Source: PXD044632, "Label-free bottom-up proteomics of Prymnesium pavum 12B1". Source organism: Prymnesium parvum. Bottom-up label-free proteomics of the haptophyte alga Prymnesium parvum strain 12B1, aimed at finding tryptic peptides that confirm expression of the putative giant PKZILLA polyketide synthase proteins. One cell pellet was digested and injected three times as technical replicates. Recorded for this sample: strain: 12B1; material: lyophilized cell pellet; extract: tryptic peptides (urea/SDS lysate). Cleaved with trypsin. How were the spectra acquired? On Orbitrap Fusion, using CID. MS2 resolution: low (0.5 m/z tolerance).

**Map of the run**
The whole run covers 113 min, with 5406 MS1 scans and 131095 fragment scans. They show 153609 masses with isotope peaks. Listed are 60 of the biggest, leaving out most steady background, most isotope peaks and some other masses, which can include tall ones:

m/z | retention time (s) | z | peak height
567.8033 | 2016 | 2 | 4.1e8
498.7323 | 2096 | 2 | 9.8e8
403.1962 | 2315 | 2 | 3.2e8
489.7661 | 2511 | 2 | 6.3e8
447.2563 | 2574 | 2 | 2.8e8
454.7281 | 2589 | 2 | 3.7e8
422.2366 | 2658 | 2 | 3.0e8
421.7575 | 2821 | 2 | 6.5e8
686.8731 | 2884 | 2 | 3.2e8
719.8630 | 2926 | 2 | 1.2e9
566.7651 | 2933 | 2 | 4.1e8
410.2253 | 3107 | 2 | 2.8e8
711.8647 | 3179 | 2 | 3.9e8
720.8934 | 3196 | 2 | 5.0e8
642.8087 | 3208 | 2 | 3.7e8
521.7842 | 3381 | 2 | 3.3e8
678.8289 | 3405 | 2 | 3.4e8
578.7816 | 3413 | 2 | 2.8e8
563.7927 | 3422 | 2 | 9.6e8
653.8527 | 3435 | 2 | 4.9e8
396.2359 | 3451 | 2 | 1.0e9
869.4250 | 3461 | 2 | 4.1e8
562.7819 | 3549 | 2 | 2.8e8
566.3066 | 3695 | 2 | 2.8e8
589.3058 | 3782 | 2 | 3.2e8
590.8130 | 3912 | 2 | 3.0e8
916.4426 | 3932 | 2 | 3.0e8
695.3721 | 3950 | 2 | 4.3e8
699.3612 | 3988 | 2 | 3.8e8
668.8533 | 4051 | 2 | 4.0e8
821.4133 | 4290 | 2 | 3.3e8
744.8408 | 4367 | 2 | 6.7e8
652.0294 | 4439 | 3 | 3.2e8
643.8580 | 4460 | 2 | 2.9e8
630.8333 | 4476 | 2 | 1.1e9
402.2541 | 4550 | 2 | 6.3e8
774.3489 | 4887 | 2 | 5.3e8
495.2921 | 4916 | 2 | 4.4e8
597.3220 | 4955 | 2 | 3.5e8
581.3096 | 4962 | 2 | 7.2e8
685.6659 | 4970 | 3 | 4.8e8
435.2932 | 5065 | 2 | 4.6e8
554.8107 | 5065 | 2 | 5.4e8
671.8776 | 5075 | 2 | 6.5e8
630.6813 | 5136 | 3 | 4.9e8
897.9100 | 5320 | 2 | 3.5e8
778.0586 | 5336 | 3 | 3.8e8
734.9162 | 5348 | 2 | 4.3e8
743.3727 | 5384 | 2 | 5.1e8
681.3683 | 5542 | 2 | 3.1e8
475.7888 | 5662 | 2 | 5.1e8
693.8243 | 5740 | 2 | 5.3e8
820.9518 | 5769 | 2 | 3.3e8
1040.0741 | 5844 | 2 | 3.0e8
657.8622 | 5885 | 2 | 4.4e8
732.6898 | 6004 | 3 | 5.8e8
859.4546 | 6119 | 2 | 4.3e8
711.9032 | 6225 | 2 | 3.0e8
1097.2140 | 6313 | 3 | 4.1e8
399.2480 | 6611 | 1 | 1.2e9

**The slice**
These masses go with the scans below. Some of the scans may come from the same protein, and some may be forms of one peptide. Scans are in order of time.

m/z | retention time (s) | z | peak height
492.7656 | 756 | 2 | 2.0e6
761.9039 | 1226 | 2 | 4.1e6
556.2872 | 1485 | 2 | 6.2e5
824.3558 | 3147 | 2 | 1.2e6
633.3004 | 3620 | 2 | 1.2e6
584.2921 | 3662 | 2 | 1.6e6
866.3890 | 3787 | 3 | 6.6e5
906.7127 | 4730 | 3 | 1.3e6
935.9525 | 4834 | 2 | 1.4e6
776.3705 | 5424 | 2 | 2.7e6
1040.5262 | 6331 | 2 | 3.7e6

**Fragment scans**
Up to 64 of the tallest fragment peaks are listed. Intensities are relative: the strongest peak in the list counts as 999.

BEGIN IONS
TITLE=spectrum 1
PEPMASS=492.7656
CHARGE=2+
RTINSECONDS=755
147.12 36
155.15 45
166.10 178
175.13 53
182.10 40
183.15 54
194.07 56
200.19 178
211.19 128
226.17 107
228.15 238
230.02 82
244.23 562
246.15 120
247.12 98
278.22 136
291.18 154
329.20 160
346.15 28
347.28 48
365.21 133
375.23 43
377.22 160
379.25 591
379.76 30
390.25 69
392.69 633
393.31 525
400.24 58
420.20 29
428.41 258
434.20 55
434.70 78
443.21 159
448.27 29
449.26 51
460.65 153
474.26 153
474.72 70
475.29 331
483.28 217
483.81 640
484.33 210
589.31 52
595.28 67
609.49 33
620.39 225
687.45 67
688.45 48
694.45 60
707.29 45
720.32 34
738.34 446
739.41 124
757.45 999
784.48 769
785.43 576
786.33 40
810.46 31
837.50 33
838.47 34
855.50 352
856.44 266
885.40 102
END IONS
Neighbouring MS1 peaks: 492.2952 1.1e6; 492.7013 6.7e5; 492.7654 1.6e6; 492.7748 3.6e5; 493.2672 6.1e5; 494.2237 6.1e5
Marked peaks: 147.12 = y1, 291.18 = y3, 390.25 = y4, 620.39 = y6, 757.45 = y7, 379.25 = y7++, 885.40 = y8, 443.21 = y8++, 228.15 = b2, 365.21 = b3, 595.28 = b5, 694.45 = b6, 838.47 = b8, 211.19 = b2-NH3, 347.28 = b3-H2O, 200.19 = a2, 810.46 = a8, 483.81 = parent-H2O++
ID: VQHMVVSGK
Conf.: 0.99
Source protein: Guanine nucleotide-binding protein subunit beta-like protein (AB1Y20_014234, A0AB34ID48)

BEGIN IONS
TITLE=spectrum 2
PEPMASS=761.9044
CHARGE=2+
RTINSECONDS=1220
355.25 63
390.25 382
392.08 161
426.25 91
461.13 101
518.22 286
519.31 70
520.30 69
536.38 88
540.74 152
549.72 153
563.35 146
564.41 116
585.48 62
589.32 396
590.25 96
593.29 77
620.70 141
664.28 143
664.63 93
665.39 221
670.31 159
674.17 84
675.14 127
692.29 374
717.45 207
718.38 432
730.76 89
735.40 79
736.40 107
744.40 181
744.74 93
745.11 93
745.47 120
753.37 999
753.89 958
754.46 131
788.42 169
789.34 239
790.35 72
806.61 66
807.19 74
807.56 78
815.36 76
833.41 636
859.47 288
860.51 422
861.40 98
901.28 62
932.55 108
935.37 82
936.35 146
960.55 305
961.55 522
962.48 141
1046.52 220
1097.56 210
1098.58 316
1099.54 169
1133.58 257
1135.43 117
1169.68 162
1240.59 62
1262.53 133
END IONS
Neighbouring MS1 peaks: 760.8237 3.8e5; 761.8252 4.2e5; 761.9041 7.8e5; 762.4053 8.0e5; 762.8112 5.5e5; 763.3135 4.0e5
Marked peaks: 461.13 = y4, 589.32 = y5, 788.42 = y7, 859.47 = y8, 960.55 = y9, 1097.56 = y10, 355.25 = b4, 426.25 = b5, 563.35 = b6, 664.28 = b7, 735.40 = b8, 806.61 = b9, 717.45 = y6 or b8-H2O, 753.89 = parent-NH3++, 590.25 = y5 13C
ID: ALVAAHTAAQQQSAR
Conf.: 0.99
Source protein: Guanine nucleotide-binding protein subunit beta-like protein (AB1Y20_014234, A0AB34ID48)

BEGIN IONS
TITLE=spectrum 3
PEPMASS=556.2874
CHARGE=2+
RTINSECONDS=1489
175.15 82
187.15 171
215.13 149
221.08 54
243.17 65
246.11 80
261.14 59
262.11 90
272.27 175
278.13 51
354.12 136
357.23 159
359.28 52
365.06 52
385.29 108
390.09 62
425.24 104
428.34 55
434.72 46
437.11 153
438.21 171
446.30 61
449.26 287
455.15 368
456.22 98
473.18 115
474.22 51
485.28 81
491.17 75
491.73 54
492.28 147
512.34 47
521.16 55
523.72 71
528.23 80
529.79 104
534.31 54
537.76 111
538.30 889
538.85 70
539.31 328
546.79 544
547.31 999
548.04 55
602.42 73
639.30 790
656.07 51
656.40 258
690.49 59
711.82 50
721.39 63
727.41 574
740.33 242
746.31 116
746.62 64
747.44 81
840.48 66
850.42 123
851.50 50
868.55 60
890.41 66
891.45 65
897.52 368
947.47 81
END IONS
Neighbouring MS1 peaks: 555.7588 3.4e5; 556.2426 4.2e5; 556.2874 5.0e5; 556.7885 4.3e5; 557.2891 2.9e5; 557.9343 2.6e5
Marked peaks: 656.40 = y6, 727.41 = y7, 840.48 = y8, 897.52 = y9, 449.26 = y9++, 215.13 = b2, 272.27 = b3, 385.29 = b4, 639.30 = y6-NH3, 947.47 = b10-H2O, 187.15 = a2, 357.23 = a4, 428.34 = a5, 547.31 = parent-H2O++
ID: TLGIAGEDHAK
Conf.: 0.90
Source protein: Uncharacterized protein (AB1Y20_005080, A0AB34J359)

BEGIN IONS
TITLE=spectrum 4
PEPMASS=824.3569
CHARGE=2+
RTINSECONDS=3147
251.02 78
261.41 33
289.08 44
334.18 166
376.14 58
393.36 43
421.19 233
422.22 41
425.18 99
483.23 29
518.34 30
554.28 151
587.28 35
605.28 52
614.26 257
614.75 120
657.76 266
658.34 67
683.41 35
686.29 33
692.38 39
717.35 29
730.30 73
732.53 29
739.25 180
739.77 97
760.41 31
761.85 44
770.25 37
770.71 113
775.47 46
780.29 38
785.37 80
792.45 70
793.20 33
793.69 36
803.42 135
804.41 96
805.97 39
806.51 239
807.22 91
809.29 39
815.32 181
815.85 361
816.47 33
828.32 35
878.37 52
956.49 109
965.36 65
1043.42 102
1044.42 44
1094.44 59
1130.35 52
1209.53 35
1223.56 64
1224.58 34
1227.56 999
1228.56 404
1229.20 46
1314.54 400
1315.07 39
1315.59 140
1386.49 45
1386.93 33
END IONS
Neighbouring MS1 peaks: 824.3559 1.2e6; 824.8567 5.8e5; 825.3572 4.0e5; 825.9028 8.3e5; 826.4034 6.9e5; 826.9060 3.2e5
Marked peaks: 425.18 = y3, 554.28 = y4, 683.41 = y5, 770.25 = y6, 956.49 = y8, 1043.42 = y9, 1227.56 = y11, 614.26 = y11++, 1314.54 = y12, 657.76 = y12++, 739.25 = y13++, 334.18 = b3, 421.19 = b4, 518.34 = b5, 605.28 = b6, 692.38 = b7, 878.37 = b9, 965.36 = b10, 1094.44 = b11, 1223.56 = b12, 1386.49 = b13, 809.29 = y7-H2O, 1209.53 = y11-H2O, 587.28 = b6-H2O, 803.42 = b8-H2O, 815.85 = parent-H2O++, 422.22 = b4 13C, 1044.42 = y9 13C, 1224.58 = b12 13C, 1228.56 = y11 13C
ID: GLYSPSSEGSEEYSR
Conf.: 0.99
Source protein: EF-hand domain-containing protein (AB1Y20_011060, A0AB34IPB7)

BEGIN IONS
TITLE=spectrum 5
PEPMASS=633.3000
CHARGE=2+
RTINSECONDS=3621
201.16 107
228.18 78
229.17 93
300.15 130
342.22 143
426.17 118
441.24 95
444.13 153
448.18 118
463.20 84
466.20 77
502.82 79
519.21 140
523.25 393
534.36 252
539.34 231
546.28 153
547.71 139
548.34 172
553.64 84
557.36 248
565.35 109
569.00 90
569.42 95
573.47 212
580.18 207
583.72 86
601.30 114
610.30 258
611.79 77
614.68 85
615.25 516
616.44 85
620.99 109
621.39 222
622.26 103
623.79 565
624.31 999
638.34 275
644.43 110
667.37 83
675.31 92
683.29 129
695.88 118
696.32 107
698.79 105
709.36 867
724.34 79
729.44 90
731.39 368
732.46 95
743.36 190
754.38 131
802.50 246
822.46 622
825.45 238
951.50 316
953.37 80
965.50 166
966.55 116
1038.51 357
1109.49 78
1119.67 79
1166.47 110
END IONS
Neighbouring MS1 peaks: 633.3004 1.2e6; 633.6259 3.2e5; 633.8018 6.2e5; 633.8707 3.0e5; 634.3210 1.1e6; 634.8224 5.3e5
Marked peaks: 466.20 = y4, 523.25 = y5, 638.34 = y6, 709.36 = y7, 822.46 = y8, 951.50 = y9, 1038.51 = y10, 1109.49 = y11, 1166.47 = y12, 228.18 = b3, 444.13 = b5, 557.36 = b6, 743.36 = b8, 1119.67 = b12, 426.17 = b5-H2O, 539.34 = b6-H2O, 610.30 = b7-H2O, 624.31 = parent-H2O++
ID: VGASELADGGFDK
Conf.: 0.99
Source protein: Uncharacterized protein (AB1Y20_005080, A0AB34J359)

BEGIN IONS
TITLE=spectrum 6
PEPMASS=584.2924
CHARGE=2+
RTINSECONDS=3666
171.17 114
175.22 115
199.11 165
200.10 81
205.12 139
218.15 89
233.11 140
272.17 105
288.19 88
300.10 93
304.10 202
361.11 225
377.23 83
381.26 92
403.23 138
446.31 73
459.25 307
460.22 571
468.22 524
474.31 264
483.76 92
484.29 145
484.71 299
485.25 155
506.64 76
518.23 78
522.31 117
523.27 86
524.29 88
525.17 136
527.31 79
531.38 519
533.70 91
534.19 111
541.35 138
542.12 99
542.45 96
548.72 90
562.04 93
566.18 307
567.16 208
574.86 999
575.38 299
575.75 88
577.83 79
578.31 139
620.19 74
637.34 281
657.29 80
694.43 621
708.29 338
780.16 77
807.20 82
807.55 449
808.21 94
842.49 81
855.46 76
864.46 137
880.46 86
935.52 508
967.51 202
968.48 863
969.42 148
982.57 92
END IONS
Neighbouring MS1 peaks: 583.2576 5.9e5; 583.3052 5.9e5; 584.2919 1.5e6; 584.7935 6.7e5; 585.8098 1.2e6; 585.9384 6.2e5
Marked peaks: 175.22 = y1, 304.10 = y2, 403.23 = y3, 460.22 = y4, 531.38 = y5, 694.43 = y6, 807.55 = y7, 935.52 = y8, 468.22 = y8++, 233.11 = b2, 361.11 = b3, 474.31 = b4, 637.34 = b5, 708.29 = b6, 864.46 = b8, 620.19 = b5-NH3, 205.12 = a2, 446.31 = a4, 574.86 = parent-H2O++
ID: TMQLYAGVER
Conf.: 0.99
Source protein: phosphoethanolamine N-methyltransferase (AB1Y20_013887, A0AB34IHN0)

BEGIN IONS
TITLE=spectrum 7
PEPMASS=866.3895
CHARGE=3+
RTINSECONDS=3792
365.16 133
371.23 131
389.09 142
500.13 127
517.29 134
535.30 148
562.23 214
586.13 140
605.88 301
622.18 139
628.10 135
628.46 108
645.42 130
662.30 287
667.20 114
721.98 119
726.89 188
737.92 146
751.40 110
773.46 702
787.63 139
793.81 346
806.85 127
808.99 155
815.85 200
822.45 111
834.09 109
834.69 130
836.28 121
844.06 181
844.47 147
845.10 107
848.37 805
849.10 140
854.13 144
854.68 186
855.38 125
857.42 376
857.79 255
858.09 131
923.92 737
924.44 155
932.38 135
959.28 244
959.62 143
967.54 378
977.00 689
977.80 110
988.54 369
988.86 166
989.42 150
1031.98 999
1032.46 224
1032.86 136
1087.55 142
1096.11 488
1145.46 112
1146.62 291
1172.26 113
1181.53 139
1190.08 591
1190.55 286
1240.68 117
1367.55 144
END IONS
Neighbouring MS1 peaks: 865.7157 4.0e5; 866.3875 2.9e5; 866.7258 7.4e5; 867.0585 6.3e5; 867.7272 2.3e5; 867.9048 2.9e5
Marked peaks: 967.54 = y10, 605.88 = y12++, 662.30 = y13++, 726.89 = y14++, 844.06 = y16++, 923.92 = y17++, 988.54 = y18++, 1031.98 = y19++, 1096.11 = y20++, 1146.62 = y21++, 1190.08 = y22++, 793.81 = y22+++, 535.30 = b5, 622.18 = b6, 751.40 = b7, 1145.46 = b10, 737.92 = b13++, 815.85 = b14++, 389.09 = b4-H2O, 517.29 = b5-H2O, 806.85 = b14-H2O++, 855.38 = b15-H2O++
ID: SMSTQSEC(cam)AYELSRPNGGVAEAPR
Conf.: 0.99
Source protein: EF-hand domain-containing protein (AB1Y20_011060, A0AB34IPB7)

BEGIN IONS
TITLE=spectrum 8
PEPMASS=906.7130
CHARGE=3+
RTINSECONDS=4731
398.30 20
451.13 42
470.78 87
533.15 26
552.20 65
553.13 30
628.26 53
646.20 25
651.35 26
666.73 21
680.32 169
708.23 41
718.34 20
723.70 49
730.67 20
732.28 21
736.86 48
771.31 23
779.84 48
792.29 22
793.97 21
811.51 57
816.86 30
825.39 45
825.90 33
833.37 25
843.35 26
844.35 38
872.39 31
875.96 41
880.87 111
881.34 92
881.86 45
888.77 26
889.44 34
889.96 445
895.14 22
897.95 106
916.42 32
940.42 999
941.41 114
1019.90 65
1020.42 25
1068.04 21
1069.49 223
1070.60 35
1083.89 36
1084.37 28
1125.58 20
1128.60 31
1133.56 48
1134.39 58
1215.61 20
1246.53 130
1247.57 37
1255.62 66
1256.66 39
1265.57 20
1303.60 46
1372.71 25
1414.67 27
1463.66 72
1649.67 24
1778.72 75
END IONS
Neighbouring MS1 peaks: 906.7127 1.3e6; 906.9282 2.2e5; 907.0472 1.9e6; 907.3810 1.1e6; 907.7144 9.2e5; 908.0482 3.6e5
Marked peaks: 451.13 = y4, 552.20 = y5, 680.32 = y7, 843.35 = y8, 940.42 = y9, 470.78 = y9++, 1069.49 = y10, 1255.62 = y11, 628.26 = y11++, 708.23 = y12++, 736.86 = y13++, 916.42 = b8, 1133.56 = b10, 1246.53 = b11, 1303.60 = b12, 1463.66 = b13, 732.28 = b13++, 1649.67 = b14, 1778.72 = b15, 889.96 = b15++, 1019.90 = b17++, 880.87 = b15-H2O++, 553.13 = y5 13C, 941.41 = y9 13C, 1070.60 = y10 13C, 1247.57 = b11 13C, 1256.66 = y11 13C
ID: ALYTSHENGC(cam)IGC(cam)WEPYGATSGC(cam)K
Conf.: 0.90
Source protein: Guanine nucleotide-binding protein subunit beta-like protein (AB1Y20_014234, A0AB34ID48)

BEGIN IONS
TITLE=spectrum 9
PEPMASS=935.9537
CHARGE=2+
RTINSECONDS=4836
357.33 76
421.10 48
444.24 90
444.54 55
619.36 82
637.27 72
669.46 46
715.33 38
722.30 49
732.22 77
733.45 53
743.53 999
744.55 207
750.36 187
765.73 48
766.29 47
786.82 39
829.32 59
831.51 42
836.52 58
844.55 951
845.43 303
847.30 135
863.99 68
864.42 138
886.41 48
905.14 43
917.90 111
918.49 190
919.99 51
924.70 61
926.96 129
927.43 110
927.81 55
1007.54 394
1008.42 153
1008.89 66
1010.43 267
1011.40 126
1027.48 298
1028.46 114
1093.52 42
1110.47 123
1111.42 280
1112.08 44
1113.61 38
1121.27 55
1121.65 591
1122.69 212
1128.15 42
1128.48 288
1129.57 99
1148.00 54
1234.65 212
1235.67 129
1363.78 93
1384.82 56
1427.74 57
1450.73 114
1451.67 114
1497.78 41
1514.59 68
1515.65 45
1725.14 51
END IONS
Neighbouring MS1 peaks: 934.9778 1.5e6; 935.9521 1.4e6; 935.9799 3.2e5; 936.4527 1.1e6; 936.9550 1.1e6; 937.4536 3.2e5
Marked peaks: 357.33 = y3, 444.24 = y4, 743.53 = y7, 844.55 = y8, 1007.54 = y9, 1121.65 = y10, 1234.65 = y11, 1363.78 = y12, 1450.73 = y13, 421.10 = b4, 637.27 = b6, 750.36 = b7, 864.42 = b8, 1027.48 = b9, 1128.48 = b10, 1427.74 = b13, 1514.59 = b14, 619.36 = b6-H2O, 732.22 = b7-H2O, 847.30 = b8-NH3, 1010.43 = b9-NH3, 1110.47 = b10-H2O, 1111.42 = b10-NH3, 1497.78 = b14-NH3, 722.30 = a7, 926.96 = parent-H2O++, 744.55 = y7 13C, 845.43 = y8 13C, 1008.42 = y9 13C, 1011.40 = b9-NH3 13C, 1028.46 = b9 13C, 1122.69 = y10 13C, 1129.57 = b10 13C, 1235.67 = y11 13C, 1451.67 = y13 13C, 1515.65 = b14 13C
ID: AGYESELNYTPTTSPLK
Conf.: 0.99
Source protein: Uncharacterized protein (AB1Y20_005080, A0AB34J359)

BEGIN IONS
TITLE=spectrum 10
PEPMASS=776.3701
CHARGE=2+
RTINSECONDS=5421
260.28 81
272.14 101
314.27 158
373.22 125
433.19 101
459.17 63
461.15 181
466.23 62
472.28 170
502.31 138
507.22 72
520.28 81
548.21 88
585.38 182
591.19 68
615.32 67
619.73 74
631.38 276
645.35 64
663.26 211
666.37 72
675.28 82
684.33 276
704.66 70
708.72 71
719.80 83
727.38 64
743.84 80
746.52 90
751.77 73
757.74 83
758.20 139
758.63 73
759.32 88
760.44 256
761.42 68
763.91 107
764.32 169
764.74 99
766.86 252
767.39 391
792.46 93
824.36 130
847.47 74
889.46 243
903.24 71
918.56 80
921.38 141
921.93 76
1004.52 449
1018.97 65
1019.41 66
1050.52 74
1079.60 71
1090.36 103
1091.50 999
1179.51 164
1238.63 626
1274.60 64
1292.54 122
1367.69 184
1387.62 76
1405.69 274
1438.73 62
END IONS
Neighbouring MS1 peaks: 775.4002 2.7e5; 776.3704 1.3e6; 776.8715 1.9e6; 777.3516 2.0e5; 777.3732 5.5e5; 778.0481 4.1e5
Marked peaks: 260.28 = y2, 373.22 = y3, 502.31 = y4, 631.38 = y5, 760.44 = y6, 889.46 = y7, 1004.52 = y8, 1091.50 = y9, 1238.63 = y10, 619.73 = y10++, 1367.69 = y11, 684.33 = y11++, 1438.73 = y12, 719.80 = y12++, 314.27 = b3, 461.15 = b4, 548.21 = b5, 663.26 = b6, 792.46 = b7, 921.38 = b8, 1050.52 = b9, 1179.51 = b10, 1292.54 = b11, 1405.69 = b12, 675.28 = y11-H2O++, 645.35 = b6-H2O, 903.24 = b8-H2O, 1274.60 = b11-H2O, 1387.62 = b12-H2O, 433.19 = a4, 520.28 = a5, 764.32 = a7, 767.39 = parent-H2O++, 761.42 = y6 13C
ID: LAEFSDEEEELLK
Conf.: 0.99
Source protein: phosphoethanolamine N-methyltransferase (AB1Y20_013887, A0AB34IHN0)

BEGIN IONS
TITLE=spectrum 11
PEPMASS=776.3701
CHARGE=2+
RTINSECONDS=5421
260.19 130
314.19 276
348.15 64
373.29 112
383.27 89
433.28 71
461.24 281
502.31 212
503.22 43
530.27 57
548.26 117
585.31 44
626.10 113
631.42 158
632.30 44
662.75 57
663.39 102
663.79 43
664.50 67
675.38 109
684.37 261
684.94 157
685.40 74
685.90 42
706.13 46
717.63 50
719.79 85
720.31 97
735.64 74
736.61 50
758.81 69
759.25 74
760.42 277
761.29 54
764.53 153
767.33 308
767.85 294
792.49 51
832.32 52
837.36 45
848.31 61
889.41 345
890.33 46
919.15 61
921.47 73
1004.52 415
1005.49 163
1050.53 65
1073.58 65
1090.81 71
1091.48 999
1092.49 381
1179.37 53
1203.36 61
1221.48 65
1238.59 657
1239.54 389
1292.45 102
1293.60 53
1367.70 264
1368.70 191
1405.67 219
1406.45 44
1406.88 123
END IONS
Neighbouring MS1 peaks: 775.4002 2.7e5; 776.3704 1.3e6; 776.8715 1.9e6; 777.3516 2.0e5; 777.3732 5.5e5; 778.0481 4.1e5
Same precursor as scan 10 and at about the same time. The peaks in common include scan 10's y5, y6, y7, y8, y9, y10, y11 and y11++.
Marked peaks: 260.19 = y2, 373.29 = y3, 502.31 = y4, 631.42 = y5, 760.42 = y6, 889.41 = y7, 1004.52 = y8, 1091.48 = y9, 1238.59 = y10, 1367.70 = y11, 684.37 = y11++, 720.31 = y12++, 314.19 = b3, 461.24 = b4, 548.26 = b5, 663.39 = b6, 792.49 = b7, 921.47 = b8, 1050.53 = b9, 1179.37 = b10, 1292.45 = b11, 1405.67 = b12, 1073.58 = y9-H2O, 1221.48 = y10-NH3, 675.38 = y11-H2O++, 530.27 = b5-H2O, 433.28 = a4, 767.33 = parent-H2O++, 503.22 = y4 13C, 632.30 = y5 13C, 761.29 = y6 13C, 890.33 = y7 13C, 1005.49 = y8 13C, 1092.49 = y9 13C, 1239.54 = y10 13C, 1293.60 = b11 13C, 1368.70 = y11 13C
ID: LAEFSDEEEELLK
Conf.: 0.99
Source protein: phosphoethanolamine N-methyltransferase (AB1Y20_013887, A0AB34IHN0)

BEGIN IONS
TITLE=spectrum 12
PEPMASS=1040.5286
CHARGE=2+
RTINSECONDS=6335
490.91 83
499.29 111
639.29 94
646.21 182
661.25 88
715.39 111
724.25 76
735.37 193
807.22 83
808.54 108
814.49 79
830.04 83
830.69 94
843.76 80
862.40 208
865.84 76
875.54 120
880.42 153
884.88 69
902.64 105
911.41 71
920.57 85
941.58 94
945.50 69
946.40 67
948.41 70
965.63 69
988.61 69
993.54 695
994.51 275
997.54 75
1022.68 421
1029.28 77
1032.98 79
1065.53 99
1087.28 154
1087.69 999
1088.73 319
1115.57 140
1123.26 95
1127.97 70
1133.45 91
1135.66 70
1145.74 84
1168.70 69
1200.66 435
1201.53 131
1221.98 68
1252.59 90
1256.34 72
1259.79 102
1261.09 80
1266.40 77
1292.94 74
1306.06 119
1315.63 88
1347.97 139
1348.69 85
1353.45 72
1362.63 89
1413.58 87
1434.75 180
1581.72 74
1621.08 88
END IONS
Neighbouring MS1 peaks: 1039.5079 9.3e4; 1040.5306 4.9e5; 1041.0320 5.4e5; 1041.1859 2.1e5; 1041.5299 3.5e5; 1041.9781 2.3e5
Marked peaks: none made
ID: not identified

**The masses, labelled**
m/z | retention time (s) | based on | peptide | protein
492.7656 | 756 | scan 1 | VQHMVVSGK | Guanine nucleotide-binding protein subunit beta-like protein (A0AB34ID48)
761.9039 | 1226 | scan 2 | ALVAAHTAAQQQSAR | Guanine nucleotide-binding protein subunit beta-like protein (A0AB34ID48)
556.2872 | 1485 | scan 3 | TLGIAGEDHAK | Uncharacterized protein (A0AB34J359)
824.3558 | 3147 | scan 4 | GLYSPSSEGSEEYSR | EF-hand domain-containing protein (A0AB34IPB7)
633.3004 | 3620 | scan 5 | VGASELADGGFDK | Uncharacterized protein (A0AB34J359)
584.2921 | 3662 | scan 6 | TMQLYAGVER | phosphoethanolamine N-methyltransferase (A0AB34IHN0)
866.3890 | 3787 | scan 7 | SMSTQSEC(cam)AYELSRPNGGVAEAPR | EF-hand domain-containing protein (A0AB34IPB7)
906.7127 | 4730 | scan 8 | ALYTSHENGC(cam)IGC(cam)WEPYGATSGC(cam)K | Guanine nucleotide-binding protein subunit beta-like protein (A0AB34ID48)
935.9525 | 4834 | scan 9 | AGYESELNYTPTTSPLK | Uncharacterized protein (A0AB34J359)
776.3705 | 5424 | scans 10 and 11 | LAEFSDEEEELLK | phosphoethanolamine N-methyltransferase (A0AB34IHN0)
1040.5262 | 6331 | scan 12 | unknown | -

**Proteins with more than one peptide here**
- Scans 1, 2 and 8: 3 peptides of Guanine nucleotide-binding protein subunit beta-like protein (AB1Y20_014234, A0AB34ID48). These scans cover residues 246-254 and 269-307 of its 340 residues.
- Scans 3, 5 and 9: 3 peptides of Uncharacterized protein (AB1Y20_005080, A0AB34J359). These scans cover residues 364-380, 453-465 and 476-486 of its 722 residues.
- Scans 4 and 7: 2 peptides of EF-hand domain-containing protein (AB1Y20_011060, A0AB34IPB7). These scans cover residues 451-465 and 483-506 of its 837 residues.
- Scans 6, 10 and 11: 2 peptides of phosphoethanolamine N-methyltransferase (AB1Y20_013887, A0AB34IHN0). These scans cover residues 15-24 and 176-188 of its 288 residues.